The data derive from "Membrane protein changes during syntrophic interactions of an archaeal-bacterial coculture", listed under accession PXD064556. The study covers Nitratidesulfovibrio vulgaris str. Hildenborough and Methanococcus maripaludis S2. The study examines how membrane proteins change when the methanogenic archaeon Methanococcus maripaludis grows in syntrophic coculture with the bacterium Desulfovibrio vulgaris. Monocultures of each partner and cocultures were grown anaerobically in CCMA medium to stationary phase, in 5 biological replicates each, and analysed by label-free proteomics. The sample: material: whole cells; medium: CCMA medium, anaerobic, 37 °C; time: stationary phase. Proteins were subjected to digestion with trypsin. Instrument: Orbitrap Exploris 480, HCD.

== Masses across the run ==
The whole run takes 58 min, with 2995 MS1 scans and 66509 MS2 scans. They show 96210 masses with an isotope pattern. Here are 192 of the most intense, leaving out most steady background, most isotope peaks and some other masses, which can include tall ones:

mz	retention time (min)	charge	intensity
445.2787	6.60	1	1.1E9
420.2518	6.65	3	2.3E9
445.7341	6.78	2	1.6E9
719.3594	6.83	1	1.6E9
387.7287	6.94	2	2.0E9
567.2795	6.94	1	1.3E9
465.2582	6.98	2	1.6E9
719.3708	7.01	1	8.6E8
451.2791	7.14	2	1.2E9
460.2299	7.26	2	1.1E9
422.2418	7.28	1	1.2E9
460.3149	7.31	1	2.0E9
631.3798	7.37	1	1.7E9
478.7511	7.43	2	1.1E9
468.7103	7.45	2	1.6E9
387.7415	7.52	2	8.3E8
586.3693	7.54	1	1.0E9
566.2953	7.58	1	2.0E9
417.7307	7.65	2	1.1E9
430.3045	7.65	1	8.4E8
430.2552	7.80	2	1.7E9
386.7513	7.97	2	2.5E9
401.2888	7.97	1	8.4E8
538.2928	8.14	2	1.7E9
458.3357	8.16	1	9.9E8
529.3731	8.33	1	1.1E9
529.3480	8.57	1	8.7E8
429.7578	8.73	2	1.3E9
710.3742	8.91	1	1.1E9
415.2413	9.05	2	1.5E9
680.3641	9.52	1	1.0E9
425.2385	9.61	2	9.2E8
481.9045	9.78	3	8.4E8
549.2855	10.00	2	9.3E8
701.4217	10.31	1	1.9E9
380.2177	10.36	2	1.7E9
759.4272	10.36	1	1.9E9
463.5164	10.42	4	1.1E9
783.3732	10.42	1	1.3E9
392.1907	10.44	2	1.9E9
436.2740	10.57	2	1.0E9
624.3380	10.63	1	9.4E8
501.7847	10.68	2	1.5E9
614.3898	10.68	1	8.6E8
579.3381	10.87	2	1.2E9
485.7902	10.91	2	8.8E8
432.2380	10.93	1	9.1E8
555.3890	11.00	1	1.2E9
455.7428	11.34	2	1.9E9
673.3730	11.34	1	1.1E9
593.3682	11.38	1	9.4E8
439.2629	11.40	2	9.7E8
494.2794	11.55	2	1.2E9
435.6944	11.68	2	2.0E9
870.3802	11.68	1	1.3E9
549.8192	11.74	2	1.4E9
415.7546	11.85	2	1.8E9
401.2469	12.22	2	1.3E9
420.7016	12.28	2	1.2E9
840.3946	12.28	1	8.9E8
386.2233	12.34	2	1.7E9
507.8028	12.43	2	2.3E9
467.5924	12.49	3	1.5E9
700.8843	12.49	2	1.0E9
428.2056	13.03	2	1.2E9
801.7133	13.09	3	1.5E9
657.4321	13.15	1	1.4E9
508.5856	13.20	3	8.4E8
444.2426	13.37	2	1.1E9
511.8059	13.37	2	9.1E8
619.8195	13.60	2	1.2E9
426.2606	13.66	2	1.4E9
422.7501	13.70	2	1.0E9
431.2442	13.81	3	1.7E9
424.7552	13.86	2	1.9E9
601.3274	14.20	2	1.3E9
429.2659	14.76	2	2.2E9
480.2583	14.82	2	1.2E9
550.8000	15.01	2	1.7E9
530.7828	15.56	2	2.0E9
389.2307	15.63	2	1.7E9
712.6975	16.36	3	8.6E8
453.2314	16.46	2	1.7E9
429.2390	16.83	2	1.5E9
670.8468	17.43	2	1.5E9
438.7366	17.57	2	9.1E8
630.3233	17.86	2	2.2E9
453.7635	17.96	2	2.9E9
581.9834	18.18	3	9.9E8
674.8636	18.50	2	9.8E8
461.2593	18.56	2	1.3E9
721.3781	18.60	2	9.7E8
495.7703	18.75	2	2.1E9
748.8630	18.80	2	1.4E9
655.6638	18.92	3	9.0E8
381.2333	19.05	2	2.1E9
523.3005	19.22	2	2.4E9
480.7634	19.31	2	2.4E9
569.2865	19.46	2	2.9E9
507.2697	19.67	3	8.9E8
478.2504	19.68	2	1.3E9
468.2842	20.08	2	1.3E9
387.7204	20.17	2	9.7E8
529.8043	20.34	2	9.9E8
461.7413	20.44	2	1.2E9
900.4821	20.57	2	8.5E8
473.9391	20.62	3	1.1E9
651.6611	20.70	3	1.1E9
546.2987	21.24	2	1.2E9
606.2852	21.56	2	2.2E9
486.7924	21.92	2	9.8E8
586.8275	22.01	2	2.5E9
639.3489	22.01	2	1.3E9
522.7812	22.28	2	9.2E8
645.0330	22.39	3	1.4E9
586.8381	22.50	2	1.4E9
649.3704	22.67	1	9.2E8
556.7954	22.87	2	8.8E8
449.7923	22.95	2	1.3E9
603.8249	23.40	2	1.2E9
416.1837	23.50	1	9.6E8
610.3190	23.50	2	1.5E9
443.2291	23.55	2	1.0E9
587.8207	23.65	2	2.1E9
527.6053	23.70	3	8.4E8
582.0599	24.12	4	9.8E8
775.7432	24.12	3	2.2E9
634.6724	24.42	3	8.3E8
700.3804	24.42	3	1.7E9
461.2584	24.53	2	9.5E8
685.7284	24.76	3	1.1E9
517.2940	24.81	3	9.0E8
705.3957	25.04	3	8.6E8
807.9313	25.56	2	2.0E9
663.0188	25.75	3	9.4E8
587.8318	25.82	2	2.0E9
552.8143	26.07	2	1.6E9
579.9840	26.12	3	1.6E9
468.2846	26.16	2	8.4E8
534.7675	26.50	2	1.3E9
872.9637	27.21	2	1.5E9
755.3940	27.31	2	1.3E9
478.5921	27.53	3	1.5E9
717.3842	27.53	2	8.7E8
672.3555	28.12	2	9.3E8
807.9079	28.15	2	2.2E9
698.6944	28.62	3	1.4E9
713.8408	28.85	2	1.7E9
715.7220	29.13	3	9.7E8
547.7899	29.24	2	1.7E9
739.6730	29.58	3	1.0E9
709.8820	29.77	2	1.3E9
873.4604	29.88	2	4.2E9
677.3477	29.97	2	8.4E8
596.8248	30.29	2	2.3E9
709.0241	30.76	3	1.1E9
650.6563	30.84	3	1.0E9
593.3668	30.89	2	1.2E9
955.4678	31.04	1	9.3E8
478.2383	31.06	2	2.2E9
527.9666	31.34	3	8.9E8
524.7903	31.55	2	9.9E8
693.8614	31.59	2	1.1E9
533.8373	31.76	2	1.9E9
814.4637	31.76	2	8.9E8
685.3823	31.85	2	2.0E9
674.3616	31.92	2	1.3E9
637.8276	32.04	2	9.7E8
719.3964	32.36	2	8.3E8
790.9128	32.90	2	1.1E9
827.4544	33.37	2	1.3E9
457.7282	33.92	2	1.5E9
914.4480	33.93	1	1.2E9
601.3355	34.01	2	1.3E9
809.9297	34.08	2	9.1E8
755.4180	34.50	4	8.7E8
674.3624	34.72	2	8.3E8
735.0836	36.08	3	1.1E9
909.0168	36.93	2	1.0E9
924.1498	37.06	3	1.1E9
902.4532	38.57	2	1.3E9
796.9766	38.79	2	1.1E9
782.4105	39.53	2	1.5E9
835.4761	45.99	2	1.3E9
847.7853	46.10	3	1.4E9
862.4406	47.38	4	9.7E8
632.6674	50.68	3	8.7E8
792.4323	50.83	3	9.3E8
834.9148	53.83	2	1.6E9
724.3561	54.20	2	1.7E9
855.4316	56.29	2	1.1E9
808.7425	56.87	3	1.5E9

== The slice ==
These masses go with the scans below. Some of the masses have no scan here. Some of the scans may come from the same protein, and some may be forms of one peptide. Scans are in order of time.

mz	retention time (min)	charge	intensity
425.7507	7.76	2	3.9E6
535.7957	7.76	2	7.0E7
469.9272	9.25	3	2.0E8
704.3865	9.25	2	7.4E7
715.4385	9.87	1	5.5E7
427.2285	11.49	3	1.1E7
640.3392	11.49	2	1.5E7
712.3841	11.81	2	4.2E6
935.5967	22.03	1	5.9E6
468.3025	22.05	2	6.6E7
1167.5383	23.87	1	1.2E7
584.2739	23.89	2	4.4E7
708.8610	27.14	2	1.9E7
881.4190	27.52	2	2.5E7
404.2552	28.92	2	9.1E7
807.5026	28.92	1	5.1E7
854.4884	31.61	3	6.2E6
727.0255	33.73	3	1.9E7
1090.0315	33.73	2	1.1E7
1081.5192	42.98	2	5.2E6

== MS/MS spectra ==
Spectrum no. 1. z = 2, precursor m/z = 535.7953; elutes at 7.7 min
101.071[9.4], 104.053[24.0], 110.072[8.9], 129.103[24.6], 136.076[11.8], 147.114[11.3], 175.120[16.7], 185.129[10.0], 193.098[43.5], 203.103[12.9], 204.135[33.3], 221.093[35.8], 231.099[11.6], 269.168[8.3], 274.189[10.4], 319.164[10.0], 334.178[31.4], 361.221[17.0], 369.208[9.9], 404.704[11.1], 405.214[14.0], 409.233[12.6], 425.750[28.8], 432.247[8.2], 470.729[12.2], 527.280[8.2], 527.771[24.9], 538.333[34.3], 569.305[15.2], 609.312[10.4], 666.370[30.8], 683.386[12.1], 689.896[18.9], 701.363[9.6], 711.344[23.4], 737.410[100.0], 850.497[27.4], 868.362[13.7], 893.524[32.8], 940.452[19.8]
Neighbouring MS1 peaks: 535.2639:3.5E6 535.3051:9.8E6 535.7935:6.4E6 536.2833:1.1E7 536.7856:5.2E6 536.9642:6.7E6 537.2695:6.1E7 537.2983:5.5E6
Ion assignments:
- y1, 147.114
- y4²⁺, 269.168
- y5, 666.370
- y6, 737.410
- y6²⁺, 369.208
- y7, 850.497
- y7²⁺, 425.750
- b2, 221.093
- b3, 334.178
- b4, 405.214
- y1-H2O, 129.103
- a2, 193.098
- precursor-NH3²⁺, 527.280
- int IA, 185.129
- imm H, 110.072
- imm Y, 136.076
Top hit: GYIAEPHRK
Chance of being right: 99%
Probable second peptide in the scan: MDQQHLDGK/2 at m/z 536.25, with y2 204.135, y3 319.164, y4 432.247, y5 569.305, b7 868.362, y8 940.452

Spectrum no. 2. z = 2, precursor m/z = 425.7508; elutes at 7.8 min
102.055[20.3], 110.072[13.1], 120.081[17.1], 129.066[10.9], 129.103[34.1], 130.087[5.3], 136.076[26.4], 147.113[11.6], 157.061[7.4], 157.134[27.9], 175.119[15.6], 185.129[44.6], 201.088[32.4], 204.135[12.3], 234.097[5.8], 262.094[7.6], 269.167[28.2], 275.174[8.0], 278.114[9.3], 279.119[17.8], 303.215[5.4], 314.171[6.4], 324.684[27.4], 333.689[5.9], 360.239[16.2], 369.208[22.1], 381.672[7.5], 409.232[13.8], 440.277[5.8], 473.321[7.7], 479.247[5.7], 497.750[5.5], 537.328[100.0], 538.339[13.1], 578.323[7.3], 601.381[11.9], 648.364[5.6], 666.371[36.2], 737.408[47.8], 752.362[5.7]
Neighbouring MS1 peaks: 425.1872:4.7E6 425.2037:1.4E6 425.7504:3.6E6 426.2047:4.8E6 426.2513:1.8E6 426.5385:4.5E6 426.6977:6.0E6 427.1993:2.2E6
Against scan 1, the neutral mass is about 220.09 Da lighter. Recurring here: scan 1's y1, y4²⁺, y5, y6 and y6²⁺. Moved by the same mass: scan 1's b4 to 185.129 (b2 here).
Ion assignments:
- y1, 147.113
- y2, 303.215
- y3, 440.277
- y4, 537.328
- y4²⁺, 269.167
- y5, 666.371
- y5²⁺, 333.689
- y6, 737.408
- y6²⁺, 369.208
- b2, 185.129
- b3, 314.171
- y1-H2O, 129.103
- y1-NH3, 130.087
- y5-H2O, 648.364
- y5-H2O²⁺, 324.684
- a2, 157.134
- int AE, 201.088
- imm E, 102.055
- imm H, 110.072
Top hit: IAEPHRK
Chance of being right: 99%

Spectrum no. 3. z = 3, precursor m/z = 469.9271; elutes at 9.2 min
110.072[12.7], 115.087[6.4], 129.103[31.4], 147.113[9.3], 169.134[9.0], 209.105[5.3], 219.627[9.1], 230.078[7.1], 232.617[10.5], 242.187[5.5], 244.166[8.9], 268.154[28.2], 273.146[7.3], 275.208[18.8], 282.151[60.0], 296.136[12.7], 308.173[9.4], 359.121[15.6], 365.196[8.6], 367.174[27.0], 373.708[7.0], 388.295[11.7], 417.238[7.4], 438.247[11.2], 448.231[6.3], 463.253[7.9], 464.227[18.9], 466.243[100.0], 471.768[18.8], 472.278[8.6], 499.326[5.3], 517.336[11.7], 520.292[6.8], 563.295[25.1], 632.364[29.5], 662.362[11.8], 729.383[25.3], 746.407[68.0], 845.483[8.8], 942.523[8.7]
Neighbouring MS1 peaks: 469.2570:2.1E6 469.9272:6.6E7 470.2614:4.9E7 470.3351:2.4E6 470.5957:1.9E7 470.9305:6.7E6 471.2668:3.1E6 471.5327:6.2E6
Ion assignments:
- y1, 147.113
- y2, 275.208
- y3, 388.295
- y4, 517.336
- y5, 632.364
- y6, 746.407
- y6²⁺, 373.708
- y7, 845.483
- y8, 942.523
- y8²⁺, 471.768
- y11³⁺, 417.238
- b3, 296.136
- b4, 367.174
- b5, 466.243
- b6, 563.295
- b6²⁺, 282.151
- b7, 662.362
- y1-H2O, 129.103
- y4-H2O, 499.326
- y5-NH3²⁺, 308.173
- y6-NH3, 729.383
- y6-NH3²⁺, 365.196
- y8-NH3²⁺, 463.253
- b5-H2O, 448.231
- b6-H2O²⁺, 273.146
- a5, 438.247
- int HA, 209.105
- int ND, 230.078
- int IK, 242.187
- int NDE, 359.121
- imm H, 110.072
Top hit: TGHAVPVNDEIKK
Chance of being right: 99%

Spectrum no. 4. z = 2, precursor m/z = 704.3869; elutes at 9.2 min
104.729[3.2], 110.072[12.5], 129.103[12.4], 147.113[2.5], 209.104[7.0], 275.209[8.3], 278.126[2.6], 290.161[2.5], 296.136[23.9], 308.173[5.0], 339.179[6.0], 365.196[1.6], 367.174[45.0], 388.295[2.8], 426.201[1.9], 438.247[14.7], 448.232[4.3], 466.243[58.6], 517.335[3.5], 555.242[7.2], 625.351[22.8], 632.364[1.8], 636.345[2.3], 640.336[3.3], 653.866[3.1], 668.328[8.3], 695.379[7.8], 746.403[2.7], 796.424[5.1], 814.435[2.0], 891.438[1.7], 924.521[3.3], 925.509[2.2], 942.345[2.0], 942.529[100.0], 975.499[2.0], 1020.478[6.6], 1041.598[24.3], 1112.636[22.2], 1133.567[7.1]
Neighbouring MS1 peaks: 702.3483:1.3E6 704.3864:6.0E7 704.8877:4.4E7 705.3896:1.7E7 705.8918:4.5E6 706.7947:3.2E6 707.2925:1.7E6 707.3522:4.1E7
Same neutral mass as scan 3, at another charge and at about the same time. The peaks in common include that scan's b5, y1, y2, y3, y4, y5, y6 and y8.
Ion assignments:
- y1, 147.113
- y2, 275.209
- y3, 388.295
- y4, 517.335
- y5, 632.364
- y6, 746.403
- y8, 942.529
- y9, 1041.598
- y10, 1112.636
- y11²⁺, 625.351
- y12²⁺, 653.866
- b3, 296.136
- b4, 367.174
- b5, 466.243
- b9, 891.438
- b10, 1020.478
- b11, 1133.567
- y1-H2O, 129.103
- y6-NH3²⁺, 365.196
- y8-H2O, 924.521
- y8-NH3, 925.509
- b3-H2O, 278.126
- b5-H2O, 448.232
- a4, 339.179
- a5, 438.247
- precursor-H2O²⁺, 695.379
- int HA, 209.104
- int HAV, 308.173
- int PVND, 426.201
- int PVNDE, 555.242
- int PVNDEI, 668.328
- imm H, 110.072
Top hit: TGHAVPVNDEIKK
Chance of being right: 99%

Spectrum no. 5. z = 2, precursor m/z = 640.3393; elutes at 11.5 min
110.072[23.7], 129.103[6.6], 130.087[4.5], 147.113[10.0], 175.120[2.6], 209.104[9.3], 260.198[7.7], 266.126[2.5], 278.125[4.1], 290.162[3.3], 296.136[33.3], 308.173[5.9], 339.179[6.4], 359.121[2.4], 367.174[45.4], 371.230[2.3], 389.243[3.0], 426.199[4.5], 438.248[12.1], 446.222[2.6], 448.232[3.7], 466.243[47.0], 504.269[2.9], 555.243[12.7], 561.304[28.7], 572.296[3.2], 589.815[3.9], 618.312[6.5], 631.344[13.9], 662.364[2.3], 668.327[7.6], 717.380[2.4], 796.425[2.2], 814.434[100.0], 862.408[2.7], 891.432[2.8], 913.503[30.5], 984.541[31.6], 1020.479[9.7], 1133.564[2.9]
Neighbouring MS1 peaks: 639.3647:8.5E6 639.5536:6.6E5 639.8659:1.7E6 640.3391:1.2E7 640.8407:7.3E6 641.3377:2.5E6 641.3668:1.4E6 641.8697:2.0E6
Against scan 4, this peptide measures about 128.10 Da lighter. Recurring here: that scan's b3, b4, b5, b9, b10, b11 and y1. Shifted by that mass: that scan's y3 to 260.198 (y2 here), y4 to 389.243 (y3 here), y5 to 504.269 (y4 here), y6 to 618.312 (y5 here), y8 to 814.434 (y7 here).
Ion assignments:
- y1, 147.113
- y2, 260.198
- y3, 389.243
- y4, 504.269
- y5, 618.312
- y6, 717.380
- y7, 814.434
- y8, 913.503
- y9, 984.541
- y10²⁺, 561.304
- y11²⁺, 589.815
- b3, 296.136
- b4, 367.174
- b5, 466.243
- b7, 662.364
- b9, 891.432
- b9²⁺, 446.222
- b10, 1020.479
- b11, 1133.564
- y1-H2O, 129.103
- y1-NH3, 130.087
- y3-H2O, 371.230
- y7-H2O, 796.425
- b3-H2O, 278.125
- b5-H2O, 448.232
- a4, 339.179
- a5, 438.248
- int HA, 209.104
- int GHA, 266.126
- int HAV, 308.173
- int NDE, 359.121
- int PVND, 426.199
- int PVNDE, 555.243
- int PVNDEI, 668.327
- imm H, 110.072
Top hit: TGHAVPVNDEIK
Chance of being right: 99%

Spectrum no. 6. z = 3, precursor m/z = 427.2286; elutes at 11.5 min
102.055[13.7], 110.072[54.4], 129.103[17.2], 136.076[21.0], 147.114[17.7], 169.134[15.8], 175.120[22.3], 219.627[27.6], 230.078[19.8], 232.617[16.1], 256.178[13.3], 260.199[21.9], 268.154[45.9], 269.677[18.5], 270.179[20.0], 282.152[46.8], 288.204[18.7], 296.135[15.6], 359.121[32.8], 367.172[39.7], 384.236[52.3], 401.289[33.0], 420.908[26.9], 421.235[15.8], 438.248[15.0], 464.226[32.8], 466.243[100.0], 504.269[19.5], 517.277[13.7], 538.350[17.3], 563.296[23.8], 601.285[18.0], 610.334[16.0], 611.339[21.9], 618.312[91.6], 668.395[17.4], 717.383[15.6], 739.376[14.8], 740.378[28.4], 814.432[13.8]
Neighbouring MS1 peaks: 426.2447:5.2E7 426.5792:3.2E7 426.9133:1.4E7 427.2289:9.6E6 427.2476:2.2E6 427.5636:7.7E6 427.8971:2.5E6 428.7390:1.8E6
Same neutral mass as scan 5, in a different charge state and at about the same time. The peaks in common include scan 5's b4, b5, y1, y2, y4, y5, y6 and y7.
Ion assignments:
- y1, 147.114
- y2, 260.199
- y4, 504.269
- y5, 618.312
- y6, 717.383
- y7, 814.432
- b3, 296.135
- b4, 367.172
- b5, 466.243
- b6, 563.296
- b6²⁺, 282.152
- y1-H2O, 129.103
- y5-NH3, 601.285
- a5, 438.248
- int ND, 230.078
- int NDE, 359.121
- imm E, 102.055
- imm H, 110.072
Top hit: TGHAVPVNDEIK
Chance of being right: 99%
Probable second peptide in the scan: RVQPEEHLLR/3 at m/z 426.24, with y1 175.120, b2 256.178, y2 288.204, b3 384.236, y3 401.289, y4 538.350, b5 610.334, b6 739.376

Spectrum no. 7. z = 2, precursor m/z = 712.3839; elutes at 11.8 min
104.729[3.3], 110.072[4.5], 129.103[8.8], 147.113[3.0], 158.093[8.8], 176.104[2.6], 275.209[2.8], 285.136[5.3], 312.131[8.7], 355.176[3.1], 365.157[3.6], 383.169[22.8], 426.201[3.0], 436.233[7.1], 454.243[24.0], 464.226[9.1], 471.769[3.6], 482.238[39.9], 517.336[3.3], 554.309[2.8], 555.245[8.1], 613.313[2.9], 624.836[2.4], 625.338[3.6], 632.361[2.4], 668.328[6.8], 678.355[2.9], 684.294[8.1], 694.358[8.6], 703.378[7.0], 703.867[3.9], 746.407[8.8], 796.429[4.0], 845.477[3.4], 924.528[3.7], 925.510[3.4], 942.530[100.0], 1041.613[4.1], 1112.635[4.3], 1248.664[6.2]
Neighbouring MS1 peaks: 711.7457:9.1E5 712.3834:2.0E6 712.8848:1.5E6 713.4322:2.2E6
Relative to scan 3, the neutral mass is about 15.99 Da heavier. The peaks in common include scan 3's y1, y2, y4, y5, y6, y7, y8 and y8²⁺. Shifted by that mass: scan 3's b3 to 312.131, b4 to 383.169, b5 to 482.238, b7 to 678.355.
Ion assignments:
- y1, 147.113
- y2, 275.209
- y4, 517.336
- y5, 632.361
- y6, 746.407
- y7, 845.477
- y8, 942.530
- y8²⁺, 471.769
- y10, 1112.635
- b3, 312.131
- b4, 383.169
- b5, 482.238
- b7, 678.355
- y1-H2O, 129.103
- y8-NH3, 925.510
- y11-NH3, 1248.664
- y11-NH3²⁺, 624.836
- b4-H2O, 365.157
- b5-H2O, 464.226
- a4, 355.176
- a5, 454.243
- precursor-H2O²⁺, 703.378
- precursor-NH3²⁺, 703.867
- int PVND, 426.201
- int PVNDE, 555.245
- int PVNDEI, 668.328
- imm H, 110.072
- y11-NH3²⁺ M+1, 625.338
Top hit: TGH[Oxidation]AVPVNDEIKK
Chance of being right: 70%

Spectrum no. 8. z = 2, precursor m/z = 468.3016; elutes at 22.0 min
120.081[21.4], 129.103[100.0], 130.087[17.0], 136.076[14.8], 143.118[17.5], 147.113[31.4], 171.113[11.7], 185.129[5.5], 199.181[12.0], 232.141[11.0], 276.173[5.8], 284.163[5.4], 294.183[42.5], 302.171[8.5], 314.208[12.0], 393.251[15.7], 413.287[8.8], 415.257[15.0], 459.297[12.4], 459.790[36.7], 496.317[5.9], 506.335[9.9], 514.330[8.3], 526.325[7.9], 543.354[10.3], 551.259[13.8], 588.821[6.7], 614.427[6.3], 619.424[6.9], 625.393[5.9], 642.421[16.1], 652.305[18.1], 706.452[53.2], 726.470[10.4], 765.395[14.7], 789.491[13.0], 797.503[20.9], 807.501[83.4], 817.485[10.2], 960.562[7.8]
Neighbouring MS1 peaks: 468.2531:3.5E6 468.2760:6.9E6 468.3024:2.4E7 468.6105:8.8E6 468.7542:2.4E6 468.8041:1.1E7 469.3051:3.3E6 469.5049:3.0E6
Ion assignments:
- y1, 147.113
- y2, 294.183
- y3, 393.251
- y4, 506.335
- y5, 619.424
- y6, 706.452
- y7, 807.501
- b5, 543.354
- b6, 642.421
- b7, 789.491
- y1-H2O, 129.103
- y1-NH3, 130.087
- y2-H2O, 276.173
- b5-NH3, 526.325
- b6-NH3, 625.393
- a6, 614.427
- precursor-H2O²⁺, 459.297
- precursor-NH3²⁺, 459.790
- int TSL-H2O, 284.163
- int TSL, 302.171
- int SLL, 314.208
- int TSLL, 415.257
- imm F, 120.081
Top hit: KTSLLVFK
Chance of being right: 99%

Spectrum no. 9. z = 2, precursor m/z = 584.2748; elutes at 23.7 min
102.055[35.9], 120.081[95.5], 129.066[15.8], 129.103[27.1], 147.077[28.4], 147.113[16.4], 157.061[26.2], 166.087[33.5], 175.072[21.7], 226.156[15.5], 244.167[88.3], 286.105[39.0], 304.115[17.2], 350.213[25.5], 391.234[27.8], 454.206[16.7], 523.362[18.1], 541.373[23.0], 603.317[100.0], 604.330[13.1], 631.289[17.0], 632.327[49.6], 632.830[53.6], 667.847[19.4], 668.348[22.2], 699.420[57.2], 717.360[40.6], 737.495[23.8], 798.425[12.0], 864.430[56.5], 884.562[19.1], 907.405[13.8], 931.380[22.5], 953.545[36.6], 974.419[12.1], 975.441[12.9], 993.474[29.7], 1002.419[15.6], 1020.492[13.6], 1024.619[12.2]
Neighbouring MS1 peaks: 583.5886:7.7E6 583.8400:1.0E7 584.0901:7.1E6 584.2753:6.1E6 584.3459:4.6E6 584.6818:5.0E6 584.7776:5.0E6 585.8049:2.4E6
Ion assignments:
- y1, 147.113
- y2, 244.167
- y3, 391.234
- y5, 603.317
- y6, 717.360
- y7, 864.430
- y8, 993.474
- b2, 175.072
- b3, 304.115
- y1-H2O, 129.103
- y2-H2O, 226.156
- b2-H2O, 157.061
- b3-H2O, 286.105
- a2, 147.077
- imm E, 102.055
- imm F, 120.081
Top hit: SSEFNPDFPK
Chance of being right: 99%

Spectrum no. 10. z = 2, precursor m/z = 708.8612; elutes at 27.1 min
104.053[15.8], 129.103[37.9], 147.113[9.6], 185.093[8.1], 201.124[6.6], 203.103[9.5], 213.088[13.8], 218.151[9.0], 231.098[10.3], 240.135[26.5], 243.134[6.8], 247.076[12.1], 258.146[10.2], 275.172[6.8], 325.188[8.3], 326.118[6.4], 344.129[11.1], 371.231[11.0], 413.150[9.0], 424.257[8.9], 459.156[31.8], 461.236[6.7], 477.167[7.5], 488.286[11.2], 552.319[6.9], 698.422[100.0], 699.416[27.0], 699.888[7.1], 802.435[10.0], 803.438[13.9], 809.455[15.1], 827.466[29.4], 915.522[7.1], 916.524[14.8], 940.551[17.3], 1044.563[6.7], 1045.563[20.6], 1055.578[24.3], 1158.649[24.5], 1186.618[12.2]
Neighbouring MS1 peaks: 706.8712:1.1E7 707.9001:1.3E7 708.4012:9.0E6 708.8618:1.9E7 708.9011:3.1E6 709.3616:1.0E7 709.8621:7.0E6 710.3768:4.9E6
Ion assignments:
- y1, 147.113
- y2, 275.172
- y4, 488.286
- y6, 698.422
- y7, 827.466
- y8, 940.551
- y9, 1055.578
- y10, 1186.618
- b2, 231.098
- b4, 477.167
- y1-H2O, 129.103
- y2-NH3, 258.146
- y7-H2O, 809.455
- b2-H2O, 213.088
- b3-H2O, 344.129
- b4-H2O, 459.156
- a2, 203.103
- int LE, 243.134
- int MD, 247.076
- int PLN, 325.188
- int PLNV, 424.257
- int PLNVQ, 552.319
- imm M, 104.053
Top hit: ETMDLEPLNVQK
Chance of being right: 99%
Probable second peptide in the scan: EKLEIDIIQDAK/2 at m/z 707.90, with y2 218.151, b3 371.231, y4 461.236, y7 802.435, y8 915.522, y9 1044.563

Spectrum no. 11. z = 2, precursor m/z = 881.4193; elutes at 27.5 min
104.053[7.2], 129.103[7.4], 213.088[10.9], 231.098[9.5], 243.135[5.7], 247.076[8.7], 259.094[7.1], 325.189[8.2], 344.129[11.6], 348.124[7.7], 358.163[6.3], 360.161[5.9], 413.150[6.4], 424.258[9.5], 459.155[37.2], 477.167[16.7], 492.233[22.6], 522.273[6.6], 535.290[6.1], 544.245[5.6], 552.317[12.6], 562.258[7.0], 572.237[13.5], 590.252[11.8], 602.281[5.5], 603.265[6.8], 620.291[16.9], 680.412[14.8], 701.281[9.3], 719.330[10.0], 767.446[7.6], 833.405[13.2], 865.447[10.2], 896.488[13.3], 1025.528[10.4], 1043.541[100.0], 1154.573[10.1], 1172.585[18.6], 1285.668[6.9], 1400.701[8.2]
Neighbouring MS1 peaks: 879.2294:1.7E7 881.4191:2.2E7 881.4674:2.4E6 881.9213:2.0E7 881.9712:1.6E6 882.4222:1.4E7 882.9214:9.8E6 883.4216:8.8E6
Compared with scan 10, this peptide measures about 345.12 Da heavier. Shared peaks include scan 10's b2 and b4. Moved by the same mass: scan 10's y1 to 492.233 (y4 here), y2 to 620.291 (y5 here), y4 to 833.405 (y7 here), y6 to 1043.541 (y9 here), y7 to 1172.585 (y10 here).
Ion assignments:
- y4, 492.233
- y5, 620.291
- y7, 833.405
- y9, 1043.541
- y9²⁺, 522.273
- y10, 1172.585
- y11, 1285.668
- y12, 1400.701
- b2, 231.098
- b4, 477.167
- b5, 590.252
- y2-H2O, 259.094
- y5-H2O, 602.281
- y5-NH3, 603.265
- y9-H2O, 1025.528
- y10-H2O, 1154.573
- b2-H2O, 213.088
- b3-H2O, 344.129
- b4-H2O, 459.155
- b5-H2O, 572.237
- b6-H2O, 701.281
- a5, 562.258
- int LE, 243.135
- int MD, 247.076
- int PLN, 325.189
- int TMD, 348.124
- int DLE, 358.163
- int MDL, 360.161
- int PLNV, 424.258
- int PLNVQ, 552.317
- int PLNVQK, 680.412
- imm M, 104.053
Top hit: ETMDLEPLNVQKSEE
Chance of being right: 99%

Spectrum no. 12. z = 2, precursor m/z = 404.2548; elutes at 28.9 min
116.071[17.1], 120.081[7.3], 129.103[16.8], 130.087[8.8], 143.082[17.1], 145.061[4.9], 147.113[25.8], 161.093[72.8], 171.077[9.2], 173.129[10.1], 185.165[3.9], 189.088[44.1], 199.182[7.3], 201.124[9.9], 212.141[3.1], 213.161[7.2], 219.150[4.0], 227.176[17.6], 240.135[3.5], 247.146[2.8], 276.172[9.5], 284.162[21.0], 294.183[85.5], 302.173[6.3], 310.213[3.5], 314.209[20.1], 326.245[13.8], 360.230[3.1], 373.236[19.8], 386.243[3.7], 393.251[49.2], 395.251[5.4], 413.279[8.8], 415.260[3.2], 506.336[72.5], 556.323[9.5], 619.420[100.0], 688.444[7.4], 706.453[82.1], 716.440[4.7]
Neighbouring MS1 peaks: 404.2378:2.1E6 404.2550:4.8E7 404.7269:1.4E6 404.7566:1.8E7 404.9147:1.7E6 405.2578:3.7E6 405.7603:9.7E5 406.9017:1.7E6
Compared with scan 8, the neutral mass is about 128.09 Da lighter. Recurring here: scan 8's y1, y2, y3, y4, y5 and y6. Moved by the same mass: scan 8's b5 to 415.260 (b4 here).
Ion assignments:
- y1, 147.113
- y2, 294.183
- y3, 393.251
- y4, 506.336
- y5, 619.420
- y5²⁺, 310.213
- y6, 706.453
- b2, 189.088
- b3, 302.173
- b4, 415.260
- y1-H2O, 129.103
- y1-NH3, 130.087
- y2-H2O, 276.172
- y6-H2O, 688.444
- b2-H2O, 171.077
- b3-H2O, 284.162
- a2, 161.093
- precursor-H2O²⁺, 395.251
- int SL-CO, 173.129
- int LV-CO, 185.165
- int LL-CO, 199.182
- int SL, 201.124
- int LV, 213.161
- int VF-CO, 219.150
- int LL, 227.176
- int VF, 247.146
- int SLL, 314.209
- int LLV, 326.245
- int LVF, 360.230
- int SLLV, 413.279
- imm F, 120.081
Top hit: TSLLVFK
Chance of being right: 99%

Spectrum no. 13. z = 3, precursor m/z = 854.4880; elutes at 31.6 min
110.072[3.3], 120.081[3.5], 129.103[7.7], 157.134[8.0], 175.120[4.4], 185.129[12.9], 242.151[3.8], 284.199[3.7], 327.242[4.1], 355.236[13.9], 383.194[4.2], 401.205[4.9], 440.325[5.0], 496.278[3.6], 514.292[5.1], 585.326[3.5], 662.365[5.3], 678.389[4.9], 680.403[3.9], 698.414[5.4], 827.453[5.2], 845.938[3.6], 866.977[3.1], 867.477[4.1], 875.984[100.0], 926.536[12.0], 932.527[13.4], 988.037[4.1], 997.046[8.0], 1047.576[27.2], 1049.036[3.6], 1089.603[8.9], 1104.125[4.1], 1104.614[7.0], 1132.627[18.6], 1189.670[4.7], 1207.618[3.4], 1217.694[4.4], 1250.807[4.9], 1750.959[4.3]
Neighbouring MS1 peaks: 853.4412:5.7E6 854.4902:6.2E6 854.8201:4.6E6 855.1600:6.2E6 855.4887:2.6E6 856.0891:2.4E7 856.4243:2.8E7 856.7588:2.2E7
Ion assignments:
- y1, 175.120
- y8, 926.536
- y9, 1089.603
- y10, 1217.694
- y14²⁺, 827.453
- y15, 1750.959
- y15²⁺, 875.984
- y16²⁺, 932.527
- y17²⁺, 997.046
- y18²⁺, 1047.576
- y19²⁺, 1104.125
- y20²⁺, 1132.627
- b2, 185.129
- b4, 355.236
- b7, 698.414
- y15-NH3²⁺, 867.477
- y17-H2O²⁺, 988.037
- b7-H2O, 680.403
- a2, 157.134
- a4, 327.242
- int AIG, 242.151
- int IGL, 284.199
- int GLTE, 401.205
- int PPTTHK, 662.365
- imm H, 110.072
Top hit: LAIGLTEIPPTTHKYPEALEIVR
Chance of being right: 99%

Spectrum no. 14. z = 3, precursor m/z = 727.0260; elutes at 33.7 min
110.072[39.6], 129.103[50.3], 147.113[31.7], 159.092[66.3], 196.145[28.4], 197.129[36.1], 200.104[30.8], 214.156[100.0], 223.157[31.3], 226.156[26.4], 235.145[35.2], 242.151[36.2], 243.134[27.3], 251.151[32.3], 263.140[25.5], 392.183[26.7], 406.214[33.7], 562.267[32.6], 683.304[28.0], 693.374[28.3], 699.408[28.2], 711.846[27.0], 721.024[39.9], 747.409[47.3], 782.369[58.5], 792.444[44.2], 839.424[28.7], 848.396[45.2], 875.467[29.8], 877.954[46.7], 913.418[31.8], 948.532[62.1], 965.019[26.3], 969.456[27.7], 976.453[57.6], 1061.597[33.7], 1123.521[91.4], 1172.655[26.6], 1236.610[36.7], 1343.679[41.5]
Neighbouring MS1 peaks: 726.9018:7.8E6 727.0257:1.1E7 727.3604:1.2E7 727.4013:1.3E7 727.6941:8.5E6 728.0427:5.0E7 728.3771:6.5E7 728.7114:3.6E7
Ion assignments:
- y1, 147.113
- y9, 976.453
- y10, 1123.521
- y10²⁺, 562.267
- y11, 1236.610
- y12²⁺, 711.846
- y15²⁺, 848.396
- y17²⁺, 969.456
- b2, 242.151
- y1-H2O, 129.103
- a2, 214.156
- precursor-H2O³⁺, 721.024
- int IE, 243.134
- imm H, 110.072
- imm W, 159.092
Top hit: QIIESGEWIFGDHASSFQK
Chance of being right: 90%
Probable second peptide in the scan: VYELGVVANYVAR/2 at m/z 726.90, with b2 263.140, b3 392.183, y6 693.374, y7 792.444, y9 948.532

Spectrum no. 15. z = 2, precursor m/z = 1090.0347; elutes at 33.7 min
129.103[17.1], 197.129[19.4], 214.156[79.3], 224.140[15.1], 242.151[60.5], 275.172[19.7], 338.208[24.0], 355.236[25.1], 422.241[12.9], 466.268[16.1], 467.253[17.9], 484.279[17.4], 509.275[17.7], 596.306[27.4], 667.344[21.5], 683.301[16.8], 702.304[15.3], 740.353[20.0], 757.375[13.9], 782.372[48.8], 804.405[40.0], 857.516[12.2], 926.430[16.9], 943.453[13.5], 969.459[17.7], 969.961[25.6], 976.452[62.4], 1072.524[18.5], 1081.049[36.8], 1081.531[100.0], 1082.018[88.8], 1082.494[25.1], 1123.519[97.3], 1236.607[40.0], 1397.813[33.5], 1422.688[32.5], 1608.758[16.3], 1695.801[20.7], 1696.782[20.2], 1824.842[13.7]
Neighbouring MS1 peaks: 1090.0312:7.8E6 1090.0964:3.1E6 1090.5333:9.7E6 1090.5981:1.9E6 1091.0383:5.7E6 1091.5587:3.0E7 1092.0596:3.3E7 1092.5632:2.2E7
The same neutral mass as scan 14, at another charge and at about the same time. Recurring here: that scan's b2, y9, y10, y11 and y17²⁺.
Ion assignments:
- y2, 275.172
- y3, 422.241
- y4, 509.275
- y5, 596.306
- y6, 667.344
- y7, 804.405
- y9, 976.452
- y10, 1123.519
- y11, 1236.607
- y12, 1422.688
- y14, 1608.758
- y16, 1824.842
- y17²⁺, 969.459
- b2, 242.151
- b3, 355.236
- b4, 484.279
- b7, 757.375
- b8, 943.453
- y1-H2O, 129.103
- b2-H2O, 224.140
- b3-NH3, 338.208
- b4-H2O, 466.268
- b4-NH3, 467.253
- b7-NH3, 740.353
- b8-NH3, 926.430
- a2, 214.156
- y17²⁺ M+1, 969.961
Top hit: QIIESGEWIFGDHASSFQK
Chance of being right: 99%
Probable second peptide in the scan: HIESSEVPKSLDGLVEAIGAK/2 at m/z 1090.09, with b6 683.301, b7 782.372, y9 857.516, y14 1397.813

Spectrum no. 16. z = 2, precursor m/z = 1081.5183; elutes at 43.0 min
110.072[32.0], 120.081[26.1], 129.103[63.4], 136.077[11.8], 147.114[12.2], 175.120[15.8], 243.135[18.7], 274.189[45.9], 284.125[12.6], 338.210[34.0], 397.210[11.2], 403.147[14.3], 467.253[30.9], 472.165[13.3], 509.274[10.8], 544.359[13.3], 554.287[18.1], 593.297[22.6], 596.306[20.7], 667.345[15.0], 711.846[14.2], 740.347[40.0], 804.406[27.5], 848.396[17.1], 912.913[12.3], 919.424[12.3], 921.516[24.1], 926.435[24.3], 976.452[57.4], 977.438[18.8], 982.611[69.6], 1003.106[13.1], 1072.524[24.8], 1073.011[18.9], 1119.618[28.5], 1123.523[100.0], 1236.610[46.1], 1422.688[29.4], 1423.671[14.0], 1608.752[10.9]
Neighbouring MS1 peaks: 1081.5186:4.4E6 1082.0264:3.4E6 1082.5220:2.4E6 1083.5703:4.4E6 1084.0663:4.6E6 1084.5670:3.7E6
Compared with scan 15, the neutral mass is about 17.03 Da lighter. Recurring here: that scan's y5, y6, y7, y9, y10, y11, y12 and y14. Shifted by that mass: scan 15's b3 to 338.210, b4 to 467.253, b7 to 740.347, b8 to 926.435.
Ion assignments:
- y1, 147.114
- y4, 509.274
- y5, 596.306
- y6, 667.345
- y7, 804.406
- y8, 919.424
- y9, 976.452
- y10, 1123.523
- y11, 1236.610
- y12, 1422.688
- y12²⁺, 711.846
- y14, 1608.752
- y15²⁺, 848.396
- y16²⁺, 912.913
- b3, 338.210
- b4, 467.253
- b5, 554.287
- b7, 740.347
- b8, 926.435
- y1-H2O, 129.103
- b6-H2O, 593.297
- precursor-H2O²⁺, 1072.524
- precursor-NH3²⁺, 1073.011
- int IE, 243.135
- int ESGE, 403.147
- imm H, 110.072
- imm F, 120.081
Top hit: [Gln->pyro-Glu]-QIIESGEWIFGDHASSFQK
Chance of being right: 99%

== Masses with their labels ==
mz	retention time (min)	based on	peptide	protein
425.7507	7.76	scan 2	IAEPHRK	hdrC1
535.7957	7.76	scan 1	GYIAEPHRK	hdrC1
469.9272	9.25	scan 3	TGHAVPVNDEIKK	hdrC1
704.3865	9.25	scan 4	TGHAVPVNDEIKK	hdrC1
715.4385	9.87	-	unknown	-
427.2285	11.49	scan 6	TGHAVPVNDEIK	hdrC1
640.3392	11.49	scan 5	TGHAVPVNDEIK	hdrC1
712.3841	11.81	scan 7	TGH[Oxidation]AVPVNDEIKK (uncertain)	hdrC1, if the peptide is right
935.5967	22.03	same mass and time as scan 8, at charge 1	KTSLLVFK	hdrC1
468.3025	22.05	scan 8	KTSLLVFK	hdrC1
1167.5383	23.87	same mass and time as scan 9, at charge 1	SSEFNPDFPK	hdrC1
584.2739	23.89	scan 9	SSEFNPDFPK	hdrC1
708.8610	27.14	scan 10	ETMDLEPLNVQK	hdrC1
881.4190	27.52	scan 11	ETMDLEPLNVQKSEE	hdrC1
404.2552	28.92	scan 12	TSLLVFK	hdrC1
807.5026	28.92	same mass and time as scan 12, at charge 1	TSLLVFK	hdrC1
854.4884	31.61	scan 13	LAIGLTEIPPTTHKYPEALEIVR	hdrC1
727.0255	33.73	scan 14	QIIESGEWIFGDHASSFQK	hdrC1
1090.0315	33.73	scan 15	QIIESGEWIFGDHASSFQK	hdrC1
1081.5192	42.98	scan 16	[Gln->pyro-Glu]-QIIESGEWIFGDHASSFQK	hdrC1

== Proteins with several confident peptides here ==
- Scans 1, 2, 3, 4, 5, 6, 8, 9, 10, 11, 12, 13, 14, 15 and 16: 11 peptides of H(2)/formate:CoB-CoM heterodisulfide,ferredoxin reductase subunit C1 (hdrC1, Q6LY39, Methanococcus maripaludis). These scans cover residues 5-33, 108-136, 139-161 and 178-192 of its 192 residues. Scan 7 may belong here too.